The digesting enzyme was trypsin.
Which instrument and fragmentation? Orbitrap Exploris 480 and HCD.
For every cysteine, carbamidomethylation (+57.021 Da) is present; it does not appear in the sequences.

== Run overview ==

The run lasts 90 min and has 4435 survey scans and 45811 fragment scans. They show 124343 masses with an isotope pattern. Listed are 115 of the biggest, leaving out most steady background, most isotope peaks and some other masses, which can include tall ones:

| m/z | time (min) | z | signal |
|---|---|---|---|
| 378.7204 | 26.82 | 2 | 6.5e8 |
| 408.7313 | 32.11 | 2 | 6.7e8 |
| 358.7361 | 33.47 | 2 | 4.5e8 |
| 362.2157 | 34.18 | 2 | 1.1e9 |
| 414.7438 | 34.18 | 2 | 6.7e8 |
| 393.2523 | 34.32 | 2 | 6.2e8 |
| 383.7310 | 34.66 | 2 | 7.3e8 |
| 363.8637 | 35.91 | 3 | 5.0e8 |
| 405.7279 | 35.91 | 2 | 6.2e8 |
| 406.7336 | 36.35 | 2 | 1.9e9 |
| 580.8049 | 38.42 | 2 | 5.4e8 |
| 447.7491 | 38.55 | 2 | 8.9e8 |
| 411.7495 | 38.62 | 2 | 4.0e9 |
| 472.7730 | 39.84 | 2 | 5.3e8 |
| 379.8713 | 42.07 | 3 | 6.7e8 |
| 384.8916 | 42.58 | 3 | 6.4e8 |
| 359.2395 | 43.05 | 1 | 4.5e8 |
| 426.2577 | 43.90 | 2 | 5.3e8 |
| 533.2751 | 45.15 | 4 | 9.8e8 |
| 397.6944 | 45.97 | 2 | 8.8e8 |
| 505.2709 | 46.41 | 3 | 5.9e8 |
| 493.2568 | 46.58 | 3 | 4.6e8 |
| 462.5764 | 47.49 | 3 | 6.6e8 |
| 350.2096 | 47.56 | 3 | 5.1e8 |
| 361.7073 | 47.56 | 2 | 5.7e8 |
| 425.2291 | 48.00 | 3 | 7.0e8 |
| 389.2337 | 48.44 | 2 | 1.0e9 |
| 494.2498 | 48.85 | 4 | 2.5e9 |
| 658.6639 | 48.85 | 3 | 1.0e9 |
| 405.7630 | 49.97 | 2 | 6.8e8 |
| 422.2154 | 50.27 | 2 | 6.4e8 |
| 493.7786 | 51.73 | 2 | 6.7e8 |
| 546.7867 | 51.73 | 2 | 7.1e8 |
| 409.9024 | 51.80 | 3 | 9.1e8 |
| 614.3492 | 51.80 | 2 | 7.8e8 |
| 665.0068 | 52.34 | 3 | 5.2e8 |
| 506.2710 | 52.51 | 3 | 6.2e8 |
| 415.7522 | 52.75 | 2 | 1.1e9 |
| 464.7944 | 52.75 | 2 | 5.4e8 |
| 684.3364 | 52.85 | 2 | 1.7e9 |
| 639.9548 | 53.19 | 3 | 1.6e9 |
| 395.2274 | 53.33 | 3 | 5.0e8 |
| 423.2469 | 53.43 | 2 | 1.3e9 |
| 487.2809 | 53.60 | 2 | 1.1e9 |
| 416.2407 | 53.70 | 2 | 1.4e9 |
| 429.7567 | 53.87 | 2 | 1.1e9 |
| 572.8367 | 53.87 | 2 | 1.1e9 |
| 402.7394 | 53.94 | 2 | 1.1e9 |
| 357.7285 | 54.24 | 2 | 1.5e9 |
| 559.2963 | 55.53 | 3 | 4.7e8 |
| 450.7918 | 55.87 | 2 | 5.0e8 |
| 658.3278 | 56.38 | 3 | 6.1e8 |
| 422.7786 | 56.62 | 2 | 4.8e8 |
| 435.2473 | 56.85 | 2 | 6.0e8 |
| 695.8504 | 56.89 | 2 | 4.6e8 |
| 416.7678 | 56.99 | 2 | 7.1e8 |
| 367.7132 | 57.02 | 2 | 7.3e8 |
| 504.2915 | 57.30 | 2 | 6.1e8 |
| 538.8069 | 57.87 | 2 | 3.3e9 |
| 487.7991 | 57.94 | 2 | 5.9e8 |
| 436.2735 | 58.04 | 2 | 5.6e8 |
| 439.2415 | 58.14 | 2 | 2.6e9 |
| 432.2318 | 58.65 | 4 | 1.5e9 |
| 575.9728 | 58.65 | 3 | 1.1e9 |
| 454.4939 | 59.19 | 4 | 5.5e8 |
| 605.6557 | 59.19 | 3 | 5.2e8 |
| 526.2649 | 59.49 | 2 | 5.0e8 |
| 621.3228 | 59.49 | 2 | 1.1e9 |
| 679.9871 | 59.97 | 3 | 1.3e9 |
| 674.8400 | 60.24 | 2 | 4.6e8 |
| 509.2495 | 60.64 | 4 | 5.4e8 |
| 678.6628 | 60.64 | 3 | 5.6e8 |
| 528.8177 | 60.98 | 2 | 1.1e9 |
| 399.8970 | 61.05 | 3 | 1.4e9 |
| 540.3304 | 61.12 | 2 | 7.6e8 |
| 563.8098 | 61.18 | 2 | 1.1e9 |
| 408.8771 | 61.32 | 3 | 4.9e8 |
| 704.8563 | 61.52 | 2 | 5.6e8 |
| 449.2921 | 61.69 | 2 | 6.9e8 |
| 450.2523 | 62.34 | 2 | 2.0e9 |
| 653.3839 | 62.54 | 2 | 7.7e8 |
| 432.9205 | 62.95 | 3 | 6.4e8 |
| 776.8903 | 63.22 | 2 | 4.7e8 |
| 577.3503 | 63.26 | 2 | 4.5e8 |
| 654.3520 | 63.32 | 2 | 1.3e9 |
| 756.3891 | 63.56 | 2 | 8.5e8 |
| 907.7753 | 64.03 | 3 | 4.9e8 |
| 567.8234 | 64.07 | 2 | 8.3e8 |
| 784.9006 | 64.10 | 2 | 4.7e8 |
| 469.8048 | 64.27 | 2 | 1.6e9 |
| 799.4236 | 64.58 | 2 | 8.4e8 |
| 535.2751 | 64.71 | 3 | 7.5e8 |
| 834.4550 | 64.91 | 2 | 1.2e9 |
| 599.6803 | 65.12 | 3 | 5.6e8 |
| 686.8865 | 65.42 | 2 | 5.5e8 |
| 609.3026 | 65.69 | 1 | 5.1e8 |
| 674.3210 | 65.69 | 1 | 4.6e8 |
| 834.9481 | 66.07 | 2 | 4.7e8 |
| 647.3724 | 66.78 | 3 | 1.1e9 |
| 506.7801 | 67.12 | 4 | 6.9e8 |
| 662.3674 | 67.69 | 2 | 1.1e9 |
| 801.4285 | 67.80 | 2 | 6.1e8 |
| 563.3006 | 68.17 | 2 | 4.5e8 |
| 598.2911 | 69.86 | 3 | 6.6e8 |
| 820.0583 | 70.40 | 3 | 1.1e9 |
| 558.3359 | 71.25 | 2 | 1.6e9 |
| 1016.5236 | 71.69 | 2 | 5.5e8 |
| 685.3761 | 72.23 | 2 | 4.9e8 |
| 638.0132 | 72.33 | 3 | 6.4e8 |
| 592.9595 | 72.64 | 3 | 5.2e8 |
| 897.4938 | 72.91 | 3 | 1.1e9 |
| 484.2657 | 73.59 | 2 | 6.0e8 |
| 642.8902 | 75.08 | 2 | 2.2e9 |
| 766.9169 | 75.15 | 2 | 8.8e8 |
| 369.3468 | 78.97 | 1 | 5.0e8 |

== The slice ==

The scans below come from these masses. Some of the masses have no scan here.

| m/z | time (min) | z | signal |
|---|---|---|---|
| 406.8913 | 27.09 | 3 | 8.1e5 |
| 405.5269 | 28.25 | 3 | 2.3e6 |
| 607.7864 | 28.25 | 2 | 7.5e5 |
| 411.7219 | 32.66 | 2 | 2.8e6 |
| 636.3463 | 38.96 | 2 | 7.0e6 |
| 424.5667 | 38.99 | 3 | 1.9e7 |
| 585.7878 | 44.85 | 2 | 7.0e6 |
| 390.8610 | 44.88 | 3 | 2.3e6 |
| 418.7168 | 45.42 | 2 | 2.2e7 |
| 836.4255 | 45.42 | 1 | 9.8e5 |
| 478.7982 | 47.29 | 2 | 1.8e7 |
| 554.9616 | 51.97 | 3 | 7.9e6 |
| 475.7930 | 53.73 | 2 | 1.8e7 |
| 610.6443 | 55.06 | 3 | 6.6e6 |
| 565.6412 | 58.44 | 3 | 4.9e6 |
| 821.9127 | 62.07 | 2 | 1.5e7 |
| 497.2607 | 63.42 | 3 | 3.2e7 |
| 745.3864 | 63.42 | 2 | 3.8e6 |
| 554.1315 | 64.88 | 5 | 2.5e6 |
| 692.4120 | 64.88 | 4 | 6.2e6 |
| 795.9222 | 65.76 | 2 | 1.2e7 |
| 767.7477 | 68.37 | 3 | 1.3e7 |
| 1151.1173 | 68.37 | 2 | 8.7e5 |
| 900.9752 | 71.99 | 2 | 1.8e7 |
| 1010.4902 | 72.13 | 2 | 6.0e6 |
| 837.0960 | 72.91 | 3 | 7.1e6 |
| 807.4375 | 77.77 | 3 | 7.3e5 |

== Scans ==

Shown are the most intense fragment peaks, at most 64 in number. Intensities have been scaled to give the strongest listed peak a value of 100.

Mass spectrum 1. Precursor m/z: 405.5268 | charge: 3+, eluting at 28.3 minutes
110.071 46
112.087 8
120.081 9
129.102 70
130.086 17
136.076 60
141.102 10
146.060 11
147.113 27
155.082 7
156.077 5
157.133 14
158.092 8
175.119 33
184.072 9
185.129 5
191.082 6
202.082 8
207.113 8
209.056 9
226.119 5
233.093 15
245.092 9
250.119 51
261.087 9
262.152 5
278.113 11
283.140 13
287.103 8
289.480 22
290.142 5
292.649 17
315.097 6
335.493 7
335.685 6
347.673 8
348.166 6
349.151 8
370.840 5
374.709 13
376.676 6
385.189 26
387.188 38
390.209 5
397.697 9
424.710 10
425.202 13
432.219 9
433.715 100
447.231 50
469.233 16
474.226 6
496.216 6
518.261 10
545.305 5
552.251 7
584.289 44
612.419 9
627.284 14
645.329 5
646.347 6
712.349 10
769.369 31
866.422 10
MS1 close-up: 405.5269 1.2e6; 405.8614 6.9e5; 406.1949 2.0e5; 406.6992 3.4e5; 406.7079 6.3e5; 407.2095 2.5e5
Peak assignments: 175.119 -> y1; 262.152 -> y2; 390.209 -> y3; 447.231 -> y4; 584.289 -> y5; 292.649 -> y5++; 712.349 -> y6; 769.369 -> y7; 385.189 -> y7++; 866.422 -> y8; 433.715 -> y8++; 289.480 -> y8+++; 469.233 -> y9++; 278.113 -> b2; 349.151 -> b3; 158.092 -> y1-NH3; 347.673 -> y6-H2O++; 348.166 -> y6-NH3++; 376.676 -> y7-NH3++; 424.710 -> y8-H2O++; 425.202 -> y8-NH3++; 261.087 -> b2-NH3; 250.119 -> a2; 155.082 -> int(PG); 226.119 -> int(APG); 283.140 -> int(PGQ); 110.071 -> imm. H; 112.087 -> imm. R-NH3; 136.076 -> imm. Y
Putative peptide: NYAPGQHGQSR [very strong]

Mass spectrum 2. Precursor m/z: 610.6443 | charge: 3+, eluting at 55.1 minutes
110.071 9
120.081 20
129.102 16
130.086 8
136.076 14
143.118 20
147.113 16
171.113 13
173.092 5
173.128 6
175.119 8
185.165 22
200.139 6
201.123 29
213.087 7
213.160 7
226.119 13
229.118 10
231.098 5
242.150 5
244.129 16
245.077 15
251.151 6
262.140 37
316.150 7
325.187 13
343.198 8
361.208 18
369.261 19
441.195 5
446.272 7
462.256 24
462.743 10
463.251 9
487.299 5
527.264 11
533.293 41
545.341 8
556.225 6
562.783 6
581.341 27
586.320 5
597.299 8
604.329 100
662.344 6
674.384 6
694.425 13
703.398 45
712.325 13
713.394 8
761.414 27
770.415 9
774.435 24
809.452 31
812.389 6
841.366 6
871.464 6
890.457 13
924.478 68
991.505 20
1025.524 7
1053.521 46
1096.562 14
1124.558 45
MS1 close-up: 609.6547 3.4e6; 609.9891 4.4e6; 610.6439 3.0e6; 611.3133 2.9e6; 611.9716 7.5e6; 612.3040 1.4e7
Peak assignments: 175.119 -> y1; 487.299 -> y4; 713.394 -> y6; 770.415 -> y7; 871.464 -> y8; 527.264 -> y14+++; 251.151 -> b2; 812.389 -> b7; 110.071 -> imm. H; 120.081 -> imm. F; 136.076 -> imm. Y
Putative peptide: LHPETAYFTGPEVVNR [strong]

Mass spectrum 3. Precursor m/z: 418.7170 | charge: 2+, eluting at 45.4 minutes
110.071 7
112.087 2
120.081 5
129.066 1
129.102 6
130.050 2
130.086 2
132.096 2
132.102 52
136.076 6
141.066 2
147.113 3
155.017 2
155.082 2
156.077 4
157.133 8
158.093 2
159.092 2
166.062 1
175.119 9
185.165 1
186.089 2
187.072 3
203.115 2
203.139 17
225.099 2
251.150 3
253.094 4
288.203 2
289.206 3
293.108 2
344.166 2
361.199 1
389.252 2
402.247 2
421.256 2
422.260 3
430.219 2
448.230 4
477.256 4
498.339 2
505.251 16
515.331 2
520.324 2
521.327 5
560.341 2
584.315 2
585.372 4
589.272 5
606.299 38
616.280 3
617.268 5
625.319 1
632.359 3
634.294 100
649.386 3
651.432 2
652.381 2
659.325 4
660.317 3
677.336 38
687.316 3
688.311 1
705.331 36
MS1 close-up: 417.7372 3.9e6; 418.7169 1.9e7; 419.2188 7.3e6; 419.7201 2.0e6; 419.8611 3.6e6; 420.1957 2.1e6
Peak assignments: 132.102 -> y1; 203.139 -> y2; 361.199 -> b3; 448.230 -> b4; 505.251 -> b5; 634.294 -> b6; 705.331 -> b7; 430.219 -> b4-H2O; 616.280 -> b6-H2O; 617.268 -> b6-NH3; 687.316 -> b7-H2O; 688.311 -> b7-NH3; 477.256 -> a5; 606.299 -> a6; 677.336 -> a7; 187.072 -> int(GE); 112.087 -> imm. R-NH3; 120.081 -> imm. F
Putative peptide: RFGSGEAI [very strong]

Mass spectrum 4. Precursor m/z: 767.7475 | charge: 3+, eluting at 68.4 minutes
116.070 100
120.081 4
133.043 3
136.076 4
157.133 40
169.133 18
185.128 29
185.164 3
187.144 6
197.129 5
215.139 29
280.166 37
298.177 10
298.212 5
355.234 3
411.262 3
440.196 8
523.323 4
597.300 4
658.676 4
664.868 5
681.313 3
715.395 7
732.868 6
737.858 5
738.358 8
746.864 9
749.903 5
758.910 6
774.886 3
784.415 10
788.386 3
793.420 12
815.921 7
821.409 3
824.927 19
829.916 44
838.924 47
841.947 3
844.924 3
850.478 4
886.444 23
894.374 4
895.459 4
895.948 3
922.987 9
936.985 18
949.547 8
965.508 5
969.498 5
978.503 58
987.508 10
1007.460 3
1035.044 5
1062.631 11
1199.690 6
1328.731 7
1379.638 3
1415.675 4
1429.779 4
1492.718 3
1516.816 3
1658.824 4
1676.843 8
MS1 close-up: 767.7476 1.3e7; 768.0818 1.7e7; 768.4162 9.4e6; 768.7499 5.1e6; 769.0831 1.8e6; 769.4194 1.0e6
Peak assignments: 116.070 -> y1; 215.139 -> y2; 185.128 -> b2; 298.212 -> b3; 355.234 -> b4; 850.478 -> b9; 949.547 -> b10; 1062.631 -> b11; 1199.690 -> b12; 1328.731 -> b13; 664.868 -> b13++; 1429.779 -> b14; 715.395 -> b14++; 1516.816 -> b15; 758.910 -> b15++; 1676.843 -> b16; 838.924 -> b16++; 936.985 -> b18++; 987.508 -> b19++; 197.129 -> y2-H2O; 411.262 -> y4-H2O; 523.323 -> b6-H2O; 749.903 -> b15-H2O++; 1658.824 -> b16-H2O; 829.916 -> b16-H2O++; 978.503 -> b19-H2O++; 1035.044 -> b20-H2O++; 157.133 -> a2; 280.166 -> int(PVT-H2O); 298.177 -> int(PVT); 133.043 -> imm. C(cam)
Putative peptide: AILGSVATHVLHETSCPVTIVP [very strong]

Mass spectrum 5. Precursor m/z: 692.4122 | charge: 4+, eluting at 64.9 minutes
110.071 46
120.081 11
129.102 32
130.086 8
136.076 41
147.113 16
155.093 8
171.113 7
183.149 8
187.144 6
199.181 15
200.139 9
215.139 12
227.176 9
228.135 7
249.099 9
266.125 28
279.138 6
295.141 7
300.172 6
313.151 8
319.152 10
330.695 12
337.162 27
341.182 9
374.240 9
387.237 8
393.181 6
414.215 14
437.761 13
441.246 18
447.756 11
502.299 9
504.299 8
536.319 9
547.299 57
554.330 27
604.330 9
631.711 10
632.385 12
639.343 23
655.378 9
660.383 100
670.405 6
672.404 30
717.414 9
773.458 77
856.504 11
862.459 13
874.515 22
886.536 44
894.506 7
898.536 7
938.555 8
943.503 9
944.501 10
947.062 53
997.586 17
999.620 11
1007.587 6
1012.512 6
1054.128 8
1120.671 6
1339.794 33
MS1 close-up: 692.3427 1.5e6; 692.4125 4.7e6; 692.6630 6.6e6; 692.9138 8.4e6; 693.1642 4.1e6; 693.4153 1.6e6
Peak assignments: 147.113 -> y1; 374.240 -> y3; 502.299 -> y4; 672.404 -> y6; 886.536 -> y8; 999.620 -> y9; 1339.794 -> y12; 670.405 -> y12++; 898.536 -> y16++; 947.062 -> y17++; 631.711 -> y17+++; 1054.128 -> y19++; 266.125 -> b2; 337.162 -> b3; 547.299 -> b5; 660.383 -> b6; 330.695 -> b6++; 387.237 -> b7++; 874.515 -> b8; 437.761 -> b8++; 997.586 -> b18++; 129.102 -> y1-H2O; 130.086 -> y1-NH3; 655.378 -> y6-NH3; 938.555 -> y17-NH3++; 249.099 -> b2-NH3; 319.152 -> b3-H2O; 856.504 -> b8-H2O; 632.385 -> a6; 171.113 -> int(GI); 187.144 -> int(LT-CO); 199.181 -> int(IL-CO); 200.139 -> int(NL-CO); 215.139 -> int(LT); 227.176 -> int(IL); 228.135 -> int(NL); 295.141 -> int(PSQ-H2O); 313.151 -> int(PSQ); 341.182 -> int(PDK); 441.246 -> int(PSQK); 554.330 -> int(PSQKL); 110.071 -> imm. H
Putative peptide: HQAPILLTPSQKLPDKILTGIQNLK [very strong]

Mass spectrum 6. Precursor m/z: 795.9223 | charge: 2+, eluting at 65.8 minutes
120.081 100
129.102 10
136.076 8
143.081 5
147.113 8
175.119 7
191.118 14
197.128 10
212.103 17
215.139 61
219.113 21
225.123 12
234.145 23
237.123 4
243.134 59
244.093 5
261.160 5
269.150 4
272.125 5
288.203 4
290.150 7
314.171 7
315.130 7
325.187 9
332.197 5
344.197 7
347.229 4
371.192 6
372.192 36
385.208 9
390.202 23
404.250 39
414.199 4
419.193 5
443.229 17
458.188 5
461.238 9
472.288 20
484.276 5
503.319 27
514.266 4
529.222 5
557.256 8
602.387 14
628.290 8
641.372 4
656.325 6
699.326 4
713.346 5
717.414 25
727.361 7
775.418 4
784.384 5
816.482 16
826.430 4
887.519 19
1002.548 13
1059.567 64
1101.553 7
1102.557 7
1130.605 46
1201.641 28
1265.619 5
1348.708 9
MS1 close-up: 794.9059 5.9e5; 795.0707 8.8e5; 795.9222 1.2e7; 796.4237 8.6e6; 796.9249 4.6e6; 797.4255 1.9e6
Peak assignments: 147.113 -> y1; 234.145 -> y2; 347.229 -> y3; 404.250 -> y4; 503.319 -> y5; 602.387 -> y6; 717.414 -> y7; 816.482 -> y8; 887.519 -> y9; 1002.548 -> y10; 1059.567 -> y11; 1130.605 -> y12; 1201.641 -> y13; 1348.708 -> y14; 243.134 -> b2; 390.202 -> b3; 461.238 -> b4; 129.102 -> y1-H2O; 225.123 -> b2-H2O; 372.192 -> b3-H2O; 443.229 -> b4-H2O; 514.266 -> b5-H2O; 215.139 -> a2; 143.081 -> int(AA); 191.118 -> int(FA-CO); 219.113 -> int(FA); 244.093 -> int(AGD); 261.160 -> int(LF); 290.150 -> int(FAA); 314.171 -> int(VDV); 315.130 -> int(AAGD); 332.197 -> int(LFA); 371.192 -> int(DVVG); 385.208 -> int(AVDV); 120.081 -> imm. F
Putative peptide: ELFAAGDAVDVVGISK [very strong]

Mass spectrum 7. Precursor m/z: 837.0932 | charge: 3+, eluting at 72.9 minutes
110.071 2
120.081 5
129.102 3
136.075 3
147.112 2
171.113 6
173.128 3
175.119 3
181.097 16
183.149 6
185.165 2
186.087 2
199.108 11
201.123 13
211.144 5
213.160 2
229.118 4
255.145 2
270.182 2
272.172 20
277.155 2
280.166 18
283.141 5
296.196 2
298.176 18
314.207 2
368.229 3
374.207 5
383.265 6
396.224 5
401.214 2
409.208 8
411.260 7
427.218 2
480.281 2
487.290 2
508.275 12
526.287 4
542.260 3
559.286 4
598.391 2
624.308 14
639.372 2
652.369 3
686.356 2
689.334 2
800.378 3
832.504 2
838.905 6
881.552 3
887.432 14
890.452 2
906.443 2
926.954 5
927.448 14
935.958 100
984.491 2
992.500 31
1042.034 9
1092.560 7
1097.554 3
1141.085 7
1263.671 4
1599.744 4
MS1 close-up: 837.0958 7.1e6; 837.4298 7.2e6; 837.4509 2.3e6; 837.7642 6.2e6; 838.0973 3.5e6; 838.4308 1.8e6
Peak assignments: 175.119 -> y1; 272.172 -> y2; 401.214 -> y3; 686.356 -> y5; 689.334 -> y11++; 838.905 -> y14++; 887.432 -> y15++; 935.958 -> y16++; 992.500 -> y17++; 1042.034 -> y18++; 1092.560 -> y19++; 1141.085 -> y20++; 229.118 -> b2; 427.218 -> b4; 526.287 -> b5; 639.372 -> b6; 255.145 -> y2-NH3; 926.954 -> y16-H2O++; 927.448 -> y16-NH3++; 409.208 -> b4-H2O; 508.275 -> b5-H2O; 201.123 -> a2; 298.176 -> a3; 171.113 -> int(GL); 181.097 -> int(PT-H2O); 183.149 -> int(LP-CO); 185.165 -> int(VL-CO); 199.108 -> int(PT); 211.144 -> int(LP); 213.160 -> int(VL); 296.196 -> int(TVL-H2O); 314.207 -> int(TVL); 411.260 -> int(LPTV); 120.081 -> imm. F
Putative peptide: DLPTVLPPGLEIAAFCEREEPR [very strong]

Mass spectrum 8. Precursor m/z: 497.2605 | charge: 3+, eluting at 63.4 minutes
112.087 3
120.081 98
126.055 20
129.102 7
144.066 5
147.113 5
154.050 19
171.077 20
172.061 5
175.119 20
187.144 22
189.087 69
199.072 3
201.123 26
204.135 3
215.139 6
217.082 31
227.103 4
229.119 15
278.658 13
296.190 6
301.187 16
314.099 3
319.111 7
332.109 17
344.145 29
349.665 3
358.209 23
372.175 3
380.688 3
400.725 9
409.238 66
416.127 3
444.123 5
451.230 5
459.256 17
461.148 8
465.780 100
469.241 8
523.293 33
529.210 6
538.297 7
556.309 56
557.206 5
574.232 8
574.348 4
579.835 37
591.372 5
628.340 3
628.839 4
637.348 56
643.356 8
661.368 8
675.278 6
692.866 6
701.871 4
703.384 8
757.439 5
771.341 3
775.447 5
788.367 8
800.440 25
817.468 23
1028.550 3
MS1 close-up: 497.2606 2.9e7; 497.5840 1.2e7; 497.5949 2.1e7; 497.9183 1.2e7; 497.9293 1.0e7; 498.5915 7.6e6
Peak assignments: 175.119 -> y1; 591.372 -> y4; 296.190 -> y4++; 817.468 -> y6; 409.238 -> y6++; 465.780 -> y7++; 523.293 -> y8++; 579.835 -> y9++; 637.348 -> y10++; 701.871 -> y11++; 217.082 -> b2; 332.109 -> b3; 574.348 -> y4-NH3; 703.384 -> y5-NH3; 800.440 -> y6-NH3; 400.725 -> y6-NH3++; 1028.550 -> y8-NH3; 628.340 -> y10-H2O++; 628.839 -> y10-NH3++; 692.866 -> y11-H2O++; 199.072 -> b2-H2O; 314.099 -> b3-H2O; 189.087 -> a2; 201.123 -> int(DL-CO); 227.103 -> int(PE); 229.119 -> int(DL); 344.145 -> int(DLD); 643.356 -> int(PEFLR); 112.087 -> imm. R-NH3; 120.081 -> imm. F
Putative peptide: SEDLDIPEFLRR [very strong]

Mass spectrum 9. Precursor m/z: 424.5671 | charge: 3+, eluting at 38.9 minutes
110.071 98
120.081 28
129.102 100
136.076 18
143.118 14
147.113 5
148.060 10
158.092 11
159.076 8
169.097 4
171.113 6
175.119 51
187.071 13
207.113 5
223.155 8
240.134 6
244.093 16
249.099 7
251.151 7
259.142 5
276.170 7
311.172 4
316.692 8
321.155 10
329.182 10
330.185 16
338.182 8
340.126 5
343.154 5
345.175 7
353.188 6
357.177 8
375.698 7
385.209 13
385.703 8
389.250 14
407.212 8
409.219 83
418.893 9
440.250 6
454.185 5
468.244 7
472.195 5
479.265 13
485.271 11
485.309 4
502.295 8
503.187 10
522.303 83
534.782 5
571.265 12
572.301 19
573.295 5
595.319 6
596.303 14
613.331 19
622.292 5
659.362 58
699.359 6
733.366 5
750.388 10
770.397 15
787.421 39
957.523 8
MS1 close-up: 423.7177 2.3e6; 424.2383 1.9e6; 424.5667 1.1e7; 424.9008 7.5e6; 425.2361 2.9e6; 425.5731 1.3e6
Peak assignments: 175.119 -> y1; 338.182 -> y2; 409.219 -> y3; 522.303 -> y4; 659.362 -> y5; 330.185 -> y5++; 787.421 -> y6; 957.523 -> y8; 479.265 -> y8++; 572.301 -> y10++; 485.271 -> b5; 613.331 -> b6; 750.388 -> b7; 375.698 -> b7++; 158.092 -> y1-NH3; 321.155 -> y2-NH3; 770.397 -> y6-NH3; 385.703 -> y6-NH3++; 534.782 -> y9-H2O++; 169.097 -> b2-NH3; 468.244 -> b5-NH3; 595.319 -> b6-H2O; 596.303 -> b6-NH3; 733.366 -> b7-NH3; 418.893 -> p-NH3+++; 143.118 -> int(GI-CO); 159.076 -> int(GE-CO); 171.113 -> int(GI); 187.071 -> int(GE); 223.155 -> int(HI-CO); 244.093 -> int(GEG); 251.151 -> int(HI); 357.177 -> int(GEGI); 110.071 -> imm. H; 136.076 -> imm. Y
Putative peptide: KGEGIQHIAYR [very strong]

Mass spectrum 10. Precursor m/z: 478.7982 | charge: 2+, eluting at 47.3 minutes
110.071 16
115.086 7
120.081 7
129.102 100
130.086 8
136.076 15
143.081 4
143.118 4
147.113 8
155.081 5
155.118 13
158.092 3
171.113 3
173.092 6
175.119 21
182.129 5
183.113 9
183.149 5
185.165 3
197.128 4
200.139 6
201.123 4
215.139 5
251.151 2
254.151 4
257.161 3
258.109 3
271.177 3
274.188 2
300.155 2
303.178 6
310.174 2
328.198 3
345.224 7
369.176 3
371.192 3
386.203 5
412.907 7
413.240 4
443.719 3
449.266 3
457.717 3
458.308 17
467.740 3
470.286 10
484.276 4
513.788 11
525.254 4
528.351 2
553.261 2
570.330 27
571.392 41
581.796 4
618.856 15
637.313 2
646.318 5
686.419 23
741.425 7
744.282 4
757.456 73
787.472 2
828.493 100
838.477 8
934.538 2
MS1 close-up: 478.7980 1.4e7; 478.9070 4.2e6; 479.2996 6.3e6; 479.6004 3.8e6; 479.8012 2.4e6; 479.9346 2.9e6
Peak assignments: 175.119 -> y1; 274.188 -> y2; 345.224 -> y3; 458.308 -> y4; 571.392 -> y5; 686.419 -> y6; 757.456 -> y7; 828.493 -> y8; 200.139 -> b2; 271.177 -> b3; 386.203 -> b4; 158.092 -> y1-NH3; 257.161 -> y2-NH3; 328.198 -> y3-NH3; 182.129 -> b2-H2O; 183.113 -> b2-NH3; 254.151 -> b3-NH3; 369.176 -> b4-NH3; 470.286 -> p-NH3++; 115.086 -> int(AA-CO); 143.081 -> int(AA); 143.118 -> int(AV-CO); 171.113 -> int(AV); 258.109 -> int(AAD); 300.155 -> int(ADI); 371.192 -> int(AADI); 413.240 -> int(ADIL)
Putative peptide: KAADILAVR [very strong]

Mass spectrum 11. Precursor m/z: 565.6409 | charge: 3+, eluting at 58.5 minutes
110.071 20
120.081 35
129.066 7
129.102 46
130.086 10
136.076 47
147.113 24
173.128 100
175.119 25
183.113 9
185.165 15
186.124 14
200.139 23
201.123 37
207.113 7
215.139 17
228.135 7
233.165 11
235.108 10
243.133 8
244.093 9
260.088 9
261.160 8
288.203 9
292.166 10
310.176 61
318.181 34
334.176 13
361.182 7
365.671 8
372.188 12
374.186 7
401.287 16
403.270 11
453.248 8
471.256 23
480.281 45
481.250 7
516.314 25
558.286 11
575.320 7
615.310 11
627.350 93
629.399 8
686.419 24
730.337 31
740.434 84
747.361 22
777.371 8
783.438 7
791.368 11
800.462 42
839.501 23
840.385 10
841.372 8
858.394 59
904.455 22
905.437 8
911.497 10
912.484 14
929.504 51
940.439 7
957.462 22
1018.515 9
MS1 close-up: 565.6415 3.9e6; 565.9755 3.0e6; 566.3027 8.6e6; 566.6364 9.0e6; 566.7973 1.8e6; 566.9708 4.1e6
Peak assignments: 175.119 -> y1; 361.182 -> y3; 575.320 -> y5; 777.371 -> y7; 905.437 -> y8; 1018.515 -> y9; 243.133 -> b2; 558.286 -> y5-NH3; 215.139 -> a2; 110.071 -> imm. H
Putative peptide: LEAIHLIQSDTIGER [strong]
Likely co-fragmented peptide: SLENGIDIIR [z=2] - 201.123 -> b2; 288.203 -> y2; 401.287 -> y3; 516.314 -> y4; 629.399 -> y5; 686.419 -> y6; 800.462 -> y7; 929.504 -> y8

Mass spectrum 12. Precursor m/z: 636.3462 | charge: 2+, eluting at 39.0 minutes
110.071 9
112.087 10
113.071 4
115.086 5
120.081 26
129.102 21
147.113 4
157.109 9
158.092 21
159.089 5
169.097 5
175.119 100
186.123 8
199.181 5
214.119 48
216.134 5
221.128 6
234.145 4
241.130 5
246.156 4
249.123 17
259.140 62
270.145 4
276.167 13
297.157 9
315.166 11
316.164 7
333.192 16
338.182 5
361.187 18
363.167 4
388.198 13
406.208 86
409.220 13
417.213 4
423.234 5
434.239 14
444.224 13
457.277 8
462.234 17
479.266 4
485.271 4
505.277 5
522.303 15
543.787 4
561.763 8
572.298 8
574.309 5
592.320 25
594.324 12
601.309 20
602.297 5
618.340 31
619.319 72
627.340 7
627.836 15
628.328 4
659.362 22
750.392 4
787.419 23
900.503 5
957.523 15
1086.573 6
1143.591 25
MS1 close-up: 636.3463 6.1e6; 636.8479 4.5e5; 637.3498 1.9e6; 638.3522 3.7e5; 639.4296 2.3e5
The same neutral mass as scan 9, in a different charge state and at about the same time. Recurring here: that scan's y2, y3, y4, y5, y6, y8, y8++ and y10++.
Peak assignments: 175.119 -> y1; 338.182 -> y2; 409.220 -> y3; 522.303 -> y4; 659.362 -> y5; 787.419 -> y6; 900.503 -> y7; 957.523 -> y8; 479.266 -> y8++; 1086.573 -> y9; 543.787 -> y9++; 1143.591 -> y10; 572.298 -> y10++; 186.123 -> b2; 315.166 -> b3; 485.271 -> b5; 750.392 -> b7; 157.109 -> y1-H2O; 158.092 -> y1-NH3; 505.277 -> y4-NH3; 169.097 -> b2-NH3; 297.157 -> b3-H2O; 423.234 -> b8-H2O++; 457.277 -> a5; 627.340 -> p-H2O++; 627.836 -> p-NH3++; 110.071 -> imm. H; 112.087 -> imm. R-NH3
Putative peptide: KGEGIQHIAYR [very strong]

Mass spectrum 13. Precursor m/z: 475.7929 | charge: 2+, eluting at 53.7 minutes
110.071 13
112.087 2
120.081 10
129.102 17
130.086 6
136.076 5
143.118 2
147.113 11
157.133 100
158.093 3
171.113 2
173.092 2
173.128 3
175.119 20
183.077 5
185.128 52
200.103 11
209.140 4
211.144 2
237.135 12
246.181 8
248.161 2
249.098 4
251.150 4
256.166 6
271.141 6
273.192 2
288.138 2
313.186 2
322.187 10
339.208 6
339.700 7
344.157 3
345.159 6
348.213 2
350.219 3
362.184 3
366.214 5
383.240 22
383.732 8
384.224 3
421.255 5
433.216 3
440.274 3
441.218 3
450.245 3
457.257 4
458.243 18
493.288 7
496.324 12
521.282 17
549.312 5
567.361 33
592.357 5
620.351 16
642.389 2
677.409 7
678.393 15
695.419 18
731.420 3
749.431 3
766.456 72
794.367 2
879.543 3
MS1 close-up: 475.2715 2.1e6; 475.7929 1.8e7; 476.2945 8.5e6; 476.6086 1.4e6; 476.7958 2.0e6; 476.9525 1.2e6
Peak assignments: 147.113 -> y1; 246.181 -> y2; 383.240 -> y3; 496.324 -> y4; 567.361 -> y5; 695.419 -> y6; 348.213 -> y6++; 766.456 -> y7; 383.732 -> y7++; 879.543 -> y8; 440.274 -> y8++; 185.128 -> b2; 256.166 -> b3; 384.224 -> b4; 129.102 -> y1-H2O; 130.086 -> y1-NH3; 678.393 -> y6-NH3; 339.700 -> y6-NH3++; 749.431 -> y7-NH3; 366.214 -> b4-H2O; 157.133 -> a2; 200.103 -> int(AQ); 209.140 -> int(HV-CO); 237.135 -> int(HV); 251.150 -> int(LH); 271.141 -> int(AQA); 313.186 -> int(LAQ); 322.187 -> int(ALH); 350.219 -> int(LHV); 421.255 -> int(ALHV); 450.245 -> int(QALH); 110.071 -> imm. H
Putative peptide: ALAQALHVK [very strong]

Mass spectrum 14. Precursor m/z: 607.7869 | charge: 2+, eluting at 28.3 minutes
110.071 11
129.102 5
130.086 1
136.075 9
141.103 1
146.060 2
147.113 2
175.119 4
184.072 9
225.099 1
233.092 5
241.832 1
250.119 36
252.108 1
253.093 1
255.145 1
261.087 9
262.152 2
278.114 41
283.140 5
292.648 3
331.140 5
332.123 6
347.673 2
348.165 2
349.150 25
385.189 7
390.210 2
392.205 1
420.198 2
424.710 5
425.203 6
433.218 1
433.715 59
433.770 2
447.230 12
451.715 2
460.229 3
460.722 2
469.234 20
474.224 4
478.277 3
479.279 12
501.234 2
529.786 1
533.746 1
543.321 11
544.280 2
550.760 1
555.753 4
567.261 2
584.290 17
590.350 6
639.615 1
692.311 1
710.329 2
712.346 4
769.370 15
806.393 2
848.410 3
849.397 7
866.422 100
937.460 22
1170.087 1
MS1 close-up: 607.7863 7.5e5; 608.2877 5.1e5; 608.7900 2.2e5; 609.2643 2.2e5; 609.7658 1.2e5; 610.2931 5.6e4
The same neutral mass as scan 1, at another charge and at about the same time. Recurring here: that scan's y5, y5++, y6, y7, y7++, y8, y8++ and y9++.
Peak assignments: 175.119 -> y1; 262.152 -> y2; 390.210 -> y3; 447.230 -> y4; 584.290 -> y5; 292.648 -> y5++; 712.346 -> y6; 769.370 -> y7; 385.189 -> y7++; 866.422 -> y8; 433.715 -> y8++; 937.460 -> y9; 469.234 -> y9++; 550.760 -> y10++; 278.114 -> b2; 349.150 -> b3; 567.261 -> y5-NH3; 347.673 -> y6-H2O++; 348.165 -> y6-NH3++; 848.410 -> y8-H2O; 849.397 -> y8-NH3; 424.710 -> y8-H2O++; 425.203 -> y8-NH3++; 460.229 -> y9-H2O++; 460.722 -> y9-NH3++; 261.087 -> b2-NH3; 331.140 -> b3-H2O; 332.123 -> b3-NH3; 250.119 -> a2; 283.140 -> int(PGQ); 420.198 -> int(PGQH); 110.071 -> imm. H; 136.075 -> imm. Y
Putative peptide: NYAPGQHGQSR [very strong]

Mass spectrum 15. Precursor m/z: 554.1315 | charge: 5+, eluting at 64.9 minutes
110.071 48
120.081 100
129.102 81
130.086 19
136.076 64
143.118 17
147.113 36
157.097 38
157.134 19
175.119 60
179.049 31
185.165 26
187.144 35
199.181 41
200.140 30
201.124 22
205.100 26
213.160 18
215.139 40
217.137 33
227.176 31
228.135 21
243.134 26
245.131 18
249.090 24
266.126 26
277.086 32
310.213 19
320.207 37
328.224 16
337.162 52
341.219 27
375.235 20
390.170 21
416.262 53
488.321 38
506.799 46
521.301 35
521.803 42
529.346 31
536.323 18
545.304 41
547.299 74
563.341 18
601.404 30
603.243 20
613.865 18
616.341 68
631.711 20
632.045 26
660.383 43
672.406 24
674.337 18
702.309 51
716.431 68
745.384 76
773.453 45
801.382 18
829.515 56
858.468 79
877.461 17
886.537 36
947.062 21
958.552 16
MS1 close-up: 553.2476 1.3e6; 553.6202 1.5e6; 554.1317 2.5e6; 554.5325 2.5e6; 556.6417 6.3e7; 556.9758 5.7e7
The same neutral mass as scan 5, in a different charge state and at about the same time. Shared peaks include scan 5's b3, b5, b6, y1, y6, y8, y17++ and y17+++.
Peak assignments: 147.113 -> y1; 672.406 -> y6; 886.537 -> y8; 947.062 -> y17++; 631.711 -> y17+++; 266.126 -> b2; 337.162 -> b3; 547.299 -> b5; 660.383 -> b6; 129.102 -> y1-H2O; 130.086 -> y1-NH3; 110.071 -> imm. H; 632.045 -> y17+++ isotope
Putative peptide: HQAPILLTPSQKLPDKILTGIQNLK [strong]

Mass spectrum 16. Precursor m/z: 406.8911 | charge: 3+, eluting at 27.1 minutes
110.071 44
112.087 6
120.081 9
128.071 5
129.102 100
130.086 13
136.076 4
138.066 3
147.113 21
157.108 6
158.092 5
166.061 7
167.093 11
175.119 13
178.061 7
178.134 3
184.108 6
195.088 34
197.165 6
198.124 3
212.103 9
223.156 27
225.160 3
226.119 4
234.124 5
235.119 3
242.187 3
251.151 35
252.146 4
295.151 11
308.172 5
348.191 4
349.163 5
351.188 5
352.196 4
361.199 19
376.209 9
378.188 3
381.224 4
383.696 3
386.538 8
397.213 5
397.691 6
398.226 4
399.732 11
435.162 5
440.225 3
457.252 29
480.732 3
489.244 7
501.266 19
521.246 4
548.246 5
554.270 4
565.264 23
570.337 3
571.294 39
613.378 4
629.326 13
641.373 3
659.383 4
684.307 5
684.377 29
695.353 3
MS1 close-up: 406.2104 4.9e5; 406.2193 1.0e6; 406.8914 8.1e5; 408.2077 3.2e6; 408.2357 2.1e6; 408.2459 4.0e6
Peak assignments: 147.113 -> y1; 629.326 -> y6; 383.696 -> y7++; 489.244 -> y9++; 242.187 -> b2; 501.266 -> b9++; 129.102 -> y1-H2O; 130.086 -> y1-NH3; 480.732 -> y9-NH3++; 225.160 -> b2-NH3; 110.071 -> imm. H
Putative peptide: LKPNHPQEGAK [very strong]

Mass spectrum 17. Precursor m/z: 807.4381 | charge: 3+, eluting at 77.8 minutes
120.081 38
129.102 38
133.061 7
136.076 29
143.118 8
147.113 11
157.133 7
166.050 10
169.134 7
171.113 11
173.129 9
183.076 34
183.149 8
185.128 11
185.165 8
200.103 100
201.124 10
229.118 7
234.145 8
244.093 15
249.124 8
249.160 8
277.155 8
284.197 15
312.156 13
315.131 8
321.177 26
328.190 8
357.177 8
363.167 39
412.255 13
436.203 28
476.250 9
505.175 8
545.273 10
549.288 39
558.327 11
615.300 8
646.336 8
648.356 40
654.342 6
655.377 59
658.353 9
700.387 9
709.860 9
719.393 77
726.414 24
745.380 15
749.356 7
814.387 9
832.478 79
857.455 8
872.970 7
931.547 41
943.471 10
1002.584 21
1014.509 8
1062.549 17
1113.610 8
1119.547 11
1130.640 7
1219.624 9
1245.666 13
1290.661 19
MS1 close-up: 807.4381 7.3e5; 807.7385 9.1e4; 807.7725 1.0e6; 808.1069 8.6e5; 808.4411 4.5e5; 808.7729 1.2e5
Peak assignments: 147.113 -> y1; 234.145 -> y2; 321.177 -> y3; 436.203 -> y4; 549.288 -> y5; 648.356 -> y6; 719.393 -> y7; 832.478 -> y8; 931.547 -> y9; 1002.584 -> y10; 1130.640 -> y11; 1245.666 -> y12; 872.970 -> y16++; 200.103 -> b2; 363.167 -> b3; 476.250 -> b4; 1062.549 -> b9; 1290.661 -> b11; 709.860 -> b12++; 745.380 -> b13++; 129.102 -> y1-H2O; 1113.610 -> y11-NH3; 183.076 -> b2-NH3; 545.273 -> b5-H2O; 658.353 -> b6-H2O; 143.118 -> int(AV-CO); 157.133 -> int(LA-CO); 171.113 -> int(AV); 173.129 -> int(LS-CO); 185.128 -> int(LA); 201.124 -> int(LS); 229.118 -> int(ID); 244.093 -> int(DQ); 249.160 -> int(YL-CO); 277.155 -> int(YL); 284.197 -> int(AVL); 315.131 -> int(DQA); 357.177 -> int(IDQ); 412.255 -> int(QAVL); 136.076 -> imm. Y
Putative peptide: AQYLSIKEEIDQAVLAVLDSSK [very strong]

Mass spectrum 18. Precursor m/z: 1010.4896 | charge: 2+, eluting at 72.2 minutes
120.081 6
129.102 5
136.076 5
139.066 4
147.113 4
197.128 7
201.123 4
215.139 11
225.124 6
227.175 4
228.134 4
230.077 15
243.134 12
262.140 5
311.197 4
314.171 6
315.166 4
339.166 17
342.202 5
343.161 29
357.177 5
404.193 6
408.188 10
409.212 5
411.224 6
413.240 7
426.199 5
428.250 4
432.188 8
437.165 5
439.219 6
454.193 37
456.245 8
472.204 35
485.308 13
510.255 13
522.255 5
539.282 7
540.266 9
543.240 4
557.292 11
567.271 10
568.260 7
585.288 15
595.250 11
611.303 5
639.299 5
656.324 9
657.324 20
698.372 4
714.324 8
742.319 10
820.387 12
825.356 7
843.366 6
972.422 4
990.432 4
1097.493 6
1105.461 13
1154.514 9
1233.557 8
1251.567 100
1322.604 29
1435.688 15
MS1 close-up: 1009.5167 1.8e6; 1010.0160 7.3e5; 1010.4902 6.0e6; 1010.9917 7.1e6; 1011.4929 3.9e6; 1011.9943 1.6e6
Peak assignments: 147.113 -> y1; 262.140 -> y2; 409.212 -> y3; 510.255 -> y4; 657.324 -> y5; 820.387 -> y6; 1097.493 -> y9; 1154.514 -> y10; 1251.567 -> y11; 1322.604 -> y12; 1435.688 -> y13; 243.134 -> b2; 357.177 -> b3; 472.204 -> b4; 585.288 -> b5; 698.372 -> b6; 129.102 -> y1-H2O; 1233.557 -> y11-H2O; 225.124 -> b2-H2O; 339.166 -> b3-H2O; 454.193 -> b4-H2O; 568.260 -> b5-NH3; 215.139 -> a2; 557.292 -> a5; 227.175 -> int(IL); 228.134 -> int(LN); 230.077 -> int(ND); 342.202 -> int(DIL); 343.161 -> int(LND); 413.240 -> int(DILA); 432.188 -> int(PGGGY); 456.245 -> int(LNDI); 595.250 -> int(PGGGYY); 120.081 -> imm. F; 136.076 -> imm. Y
Putative peptide: ELNDILAPGGGYYFTFDK [very strong]

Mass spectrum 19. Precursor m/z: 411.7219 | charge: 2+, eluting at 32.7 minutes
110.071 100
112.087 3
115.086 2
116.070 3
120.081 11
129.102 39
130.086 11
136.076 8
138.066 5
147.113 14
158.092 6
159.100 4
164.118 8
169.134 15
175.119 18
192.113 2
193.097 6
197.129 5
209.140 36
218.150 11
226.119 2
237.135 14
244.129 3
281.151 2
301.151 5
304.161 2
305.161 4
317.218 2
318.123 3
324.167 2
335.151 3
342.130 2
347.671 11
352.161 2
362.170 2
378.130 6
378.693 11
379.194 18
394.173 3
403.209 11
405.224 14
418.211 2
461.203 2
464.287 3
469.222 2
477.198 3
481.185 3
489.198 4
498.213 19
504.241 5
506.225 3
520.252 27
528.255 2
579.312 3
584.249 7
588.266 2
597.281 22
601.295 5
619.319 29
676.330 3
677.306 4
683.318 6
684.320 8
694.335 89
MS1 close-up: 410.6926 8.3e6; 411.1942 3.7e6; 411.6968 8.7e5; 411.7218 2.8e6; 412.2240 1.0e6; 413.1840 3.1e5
Peak assignments: 147.113 -> y1; 218.150 -> y2; 317.218 -> y3; 464.287 -> y4; 579.312 -> y5; 694.335 -> y6; 347.671 -> y6++; 244.129 -> b2; 506.225 -> b4; 676.330 -> b6; 129.102 -> y1-H2O; 130.086 -> y1-NH3; 226.119 -> b2-H2O; 342.130 -> b3-NH3; 489.198 -> b4-NH3; 588.266 -> b5-NH3; 403.209 -> p-NH3++; 362.170 -> int(DFV); 378.130 -> int(DDF); 477.198 -> int(DDFV); 120.081 -> imm. F
Putative peptide: KDDFVAK [very strong]

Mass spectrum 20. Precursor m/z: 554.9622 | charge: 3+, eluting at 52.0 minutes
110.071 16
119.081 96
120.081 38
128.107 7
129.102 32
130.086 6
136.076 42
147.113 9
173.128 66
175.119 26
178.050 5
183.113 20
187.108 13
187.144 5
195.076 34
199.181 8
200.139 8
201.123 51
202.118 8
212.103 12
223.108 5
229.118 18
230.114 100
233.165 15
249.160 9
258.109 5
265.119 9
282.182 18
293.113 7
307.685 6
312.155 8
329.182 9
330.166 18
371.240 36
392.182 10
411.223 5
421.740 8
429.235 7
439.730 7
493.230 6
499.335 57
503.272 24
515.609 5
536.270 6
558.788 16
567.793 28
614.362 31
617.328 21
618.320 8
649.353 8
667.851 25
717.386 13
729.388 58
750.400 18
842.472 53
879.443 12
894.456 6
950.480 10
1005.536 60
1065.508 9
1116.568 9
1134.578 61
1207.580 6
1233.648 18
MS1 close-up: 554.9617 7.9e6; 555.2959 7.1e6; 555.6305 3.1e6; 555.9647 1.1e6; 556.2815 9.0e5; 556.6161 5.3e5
Peak assignments: 175.119 -> y1; 371.240 -> y3; 499.335 -> y4; 614.362 -> y5; 307.685 -> y5++; 729.388 -> y6; 842.472 -> y7; 421.740 -> y7++; 1005.536 -> y8; 503.272 -> y8++; 1134.578 -> y9; 567.793 -> y9++; 1233.648 -> y10; 617.328 -> y10++; 667.851 -> y11++; 717.386 -> y12++; 230.114 -> b2; 329.182 -> b3; 1116.568 -> y9-H2O; 558.788 -> y9-H2O++; 212.103 -> b2-H2O; 312.155 -> b3-NH3; 202.118 -> a2; 173.128 -> int(VT-CO); 183.113 -> int(VT-H2O); 201.123 -> int(VT); 229.118 -> int(VE); 265.119 -> int(EY-CO); 293.113 -> int(EY); 330.166 -> int(TVE); 392.182 -> int(VEY); 429.235 -> int(VTVE); 493.230 -> int(TVEY); 136.076 -> imm. Y
Putative peptide: TQVTVEYLDDKPVR [very strong]

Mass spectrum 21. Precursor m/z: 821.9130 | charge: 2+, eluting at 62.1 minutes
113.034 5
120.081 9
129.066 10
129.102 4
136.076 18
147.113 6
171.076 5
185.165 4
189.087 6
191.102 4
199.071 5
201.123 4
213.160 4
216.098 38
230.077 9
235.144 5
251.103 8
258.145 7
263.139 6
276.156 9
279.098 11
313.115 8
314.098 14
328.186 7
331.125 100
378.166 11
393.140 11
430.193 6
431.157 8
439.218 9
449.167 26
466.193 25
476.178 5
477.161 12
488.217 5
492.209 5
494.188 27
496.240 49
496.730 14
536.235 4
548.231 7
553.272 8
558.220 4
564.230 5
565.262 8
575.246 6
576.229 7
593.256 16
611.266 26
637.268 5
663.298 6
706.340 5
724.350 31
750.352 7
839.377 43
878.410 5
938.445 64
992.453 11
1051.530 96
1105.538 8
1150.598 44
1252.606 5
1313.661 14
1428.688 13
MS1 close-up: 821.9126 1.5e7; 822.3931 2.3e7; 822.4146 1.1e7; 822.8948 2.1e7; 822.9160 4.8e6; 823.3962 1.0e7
Peak assignments: 191.102 -> y2; 637.268 -> b6; 750.352 -> b7; 878.410 -> b8; 992.453 -> b9; 496.730 -> b9++; 1105.538 -> b10; 553.272 -> b10++; 1252.606 -> b11; 488.217 -> b9-NH3++; 216.098 -> a2; 120.081 -> imm. F
Putative peptide: NEGHQAIQNIFISTA [strong]

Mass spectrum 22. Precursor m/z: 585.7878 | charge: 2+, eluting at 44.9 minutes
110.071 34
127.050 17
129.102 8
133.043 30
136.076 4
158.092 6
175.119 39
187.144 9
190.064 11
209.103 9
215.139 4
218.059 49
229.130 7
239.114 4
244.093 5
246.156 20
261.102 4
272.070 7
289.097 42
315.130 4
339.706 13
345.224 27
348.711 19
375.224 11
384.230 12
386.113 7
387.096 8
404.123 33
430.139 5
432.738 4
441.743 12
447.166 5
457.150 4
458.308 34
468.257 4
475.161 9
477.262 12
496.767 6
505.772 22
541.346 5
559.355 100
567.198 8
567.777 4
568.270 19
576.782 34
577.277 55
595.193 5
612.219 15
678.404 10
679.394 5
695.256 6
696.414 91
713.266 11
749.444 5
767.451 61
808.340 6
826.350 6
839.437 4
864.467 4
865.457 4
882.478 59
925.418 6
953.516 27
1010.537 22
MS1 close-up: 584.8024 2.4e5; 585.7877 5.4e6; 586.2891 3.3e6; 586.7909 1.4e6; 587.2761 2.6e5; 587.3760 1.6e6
Peak assignments: 175.119 -> y1; 246.156 -> y2; 345.224 -> y3; 458.308 -> y4; 559.355 -> y5; 696.414 -> y6; 348.711 -> y6++; 767.451 -> y7; 384.230 -> y7++; 882.478 -> y8; 441.743 -> y8++; 953.516 -> y9; 477.262 -> y9++; 1010.537 -> y10; 505.772 -> y10++; 218.059 -> b2; 289.097 -> b3; 404.123 -> b4; 475.161 -> b5; 612.219 -> b6; 713.266 -> b7; 826.350 -> b8; 925.418 -> b9; 158.092 -> y1-NH3; 229.130 -> y2-NH3; 541.346 -> y5-H2O; 678.404 -> y6-H2O; 679.394 -> y6-NH3; 339.706 -> y6-H2O++; 749.444 -> y7-H2O; 375.224 -> y7-H2O++; 864.467 -> y8-H2O; 865.457 -> y8-NH3; 432.738 -> y8-H2O++; 468.257 -> y9-H2O++; 496.767 -> y10-H2O++; 386.113 -> b4-H2O; 457.150 -> b5-H2O; 695.256 -> b7-H2O; 808.340 -> b8-H2O; 133.043 -> a1; 190.064 -> a2; 261.102 -> a3; 447.166 -> a5; 576.782 -> p-H2O++; 577.277 -> p-NH3++; 187.144 -> int(TI-CO); 209.103 -> int(AH); 215.139 -> int(TI); 239.114 -> int(HT); 244.093 -> int(GAD); 315.130 -> int(GADA); 110.071 -> imm. H
Putative peptide: CGADAHTIVAR [very strong]

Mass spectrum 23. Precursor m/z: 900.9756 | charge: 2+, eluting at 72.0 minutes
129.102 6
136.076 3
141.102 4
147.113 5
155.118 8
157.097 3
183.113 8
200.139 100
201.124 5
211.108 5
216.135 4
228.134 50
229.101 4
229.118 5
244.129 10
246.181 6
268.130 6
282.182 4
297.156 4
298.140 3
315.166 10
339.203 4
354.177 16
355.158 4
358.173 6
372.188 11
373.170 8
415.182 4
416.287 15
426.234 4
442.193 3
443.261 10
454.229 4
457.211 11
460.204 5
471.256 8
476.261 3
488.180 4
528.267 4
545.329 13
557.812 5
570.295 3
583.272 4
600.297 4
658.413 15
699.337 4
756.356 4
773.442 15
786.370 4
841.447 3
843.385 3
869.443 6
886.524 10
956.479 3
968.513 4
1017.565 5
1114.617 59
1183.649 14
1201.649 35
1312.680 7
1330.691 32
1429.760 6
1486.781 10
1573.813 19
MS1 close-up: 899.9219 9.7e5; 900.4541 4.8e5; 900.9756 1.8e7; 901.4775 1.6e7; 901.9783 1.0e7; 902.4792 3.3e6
Peak assignments: 147.113 -> y1; 246.181 -> y2; 416.287 -> y4; 545.329 -> y5; 658.413 -> y6; 773.442 -> y7; 886.524 -> y8; 1017.565 -> y9; 1114.617 -> y10; 557.812 -> y10++; 1201.649 -> y11; 1330.691 -> y12; 1429.760 -> y13; 1486.781 -> y14; 1573.813 -> y15; 228.134 -> b2; 315.166 -> b3; 372.188 -> b4; 471.256 -> b5; 600.297 -> b6; 129.102 -> y1-H2O; 1183.649 -> y11-H2O; 1312.680 -> y12-H2O; 211.108 -> b2-NH3; 297.156 -> b3-H2O; 298.140 -> b3-NH3; 354.177 -> b4-H2O; 355.158 -> b4-NH3; 454.229 -> b5-NH3; 583.272 -> b6-NH3; 200.139 -> a2; 443.261 -> a5; 157.097 -> int(GV); 183.113 -> int(IS-H2O); 201.124 -> int(IS); 229.101 -> int(PM); 229.118 -> int(VE); 244.129 -> int(SGV); 373.170 -> int(SGVE); 415.182 -> int(DIEG); 457.211 -> int(PMID); 570.295 -> int(PMIDI); 699.337 -> int(PMIDIE)
Putative peptide: NISGVESPMIDIEGLVK [very strong]

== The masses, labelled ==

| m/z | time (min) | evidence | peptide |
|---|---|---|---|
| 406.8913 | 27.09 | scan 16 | LKPNHPQEGAK |
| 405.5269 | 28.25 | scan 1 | NYAPGQHGQSR |
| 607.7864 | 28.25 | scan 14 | NYAPGQHGQSR |
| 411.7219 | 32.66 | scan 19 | KDDFVAK |
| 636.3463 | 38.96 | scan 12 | KGEGIQHIAYR |
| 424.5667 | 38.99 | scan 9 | KGEGIQHIAYR |
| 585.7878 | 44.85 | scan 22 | CGADAHTIVAR |
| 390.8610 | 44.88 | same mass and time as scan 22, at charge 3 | CGADAHTIVAR |
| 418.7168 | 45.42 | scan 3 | RFGSGEAI |
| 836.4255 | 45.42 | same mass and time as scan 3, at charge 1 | RFGSGEAI |
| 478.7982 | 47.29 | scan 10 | KAADILAVR |
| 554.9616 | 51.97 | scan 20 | TQVTVEYLDDKPVR |
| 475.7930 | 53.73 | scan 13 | ALAQALHVK |
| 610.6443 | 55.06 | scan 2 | LHPETAYFTGPEVVNR |
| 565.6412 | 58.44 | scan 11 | LEAIHLIQSDTIGER |
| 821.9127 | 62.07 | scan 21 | NEGHQAIQNIFISTA |
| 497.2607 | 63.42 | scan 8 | SEDLDIPEFLRR |
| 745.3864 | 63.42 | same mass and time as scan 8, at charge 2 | SEDLDIPEFLRR |
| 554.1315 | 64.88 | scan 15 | HQAPILLTPSQKLPDKILTGIQNLK |
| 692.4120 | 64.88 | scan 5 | HQAPILLTPSQKLPDKILTGIQNLK |
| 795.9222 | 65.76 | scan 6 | ELFAAGDAVDVVGISK |
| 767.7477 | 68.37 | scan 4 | AILGSVATHVLHETSCPVTIVP |
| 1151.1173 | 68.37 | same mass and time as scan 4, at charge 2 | AILGSVATHVLHETSCPVTIVP |
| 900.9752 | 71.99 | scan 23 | NISGVESPMIDIEGLVK |
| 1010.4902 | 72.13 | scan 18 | ELNDILAPGGGYYFTFDK |
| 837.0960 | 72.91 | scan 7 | DLPTVLPPGLEIAAFCEREEPR |
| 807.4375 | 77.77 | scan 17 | AQYLSIKEEIDQAVLAVLDSSK |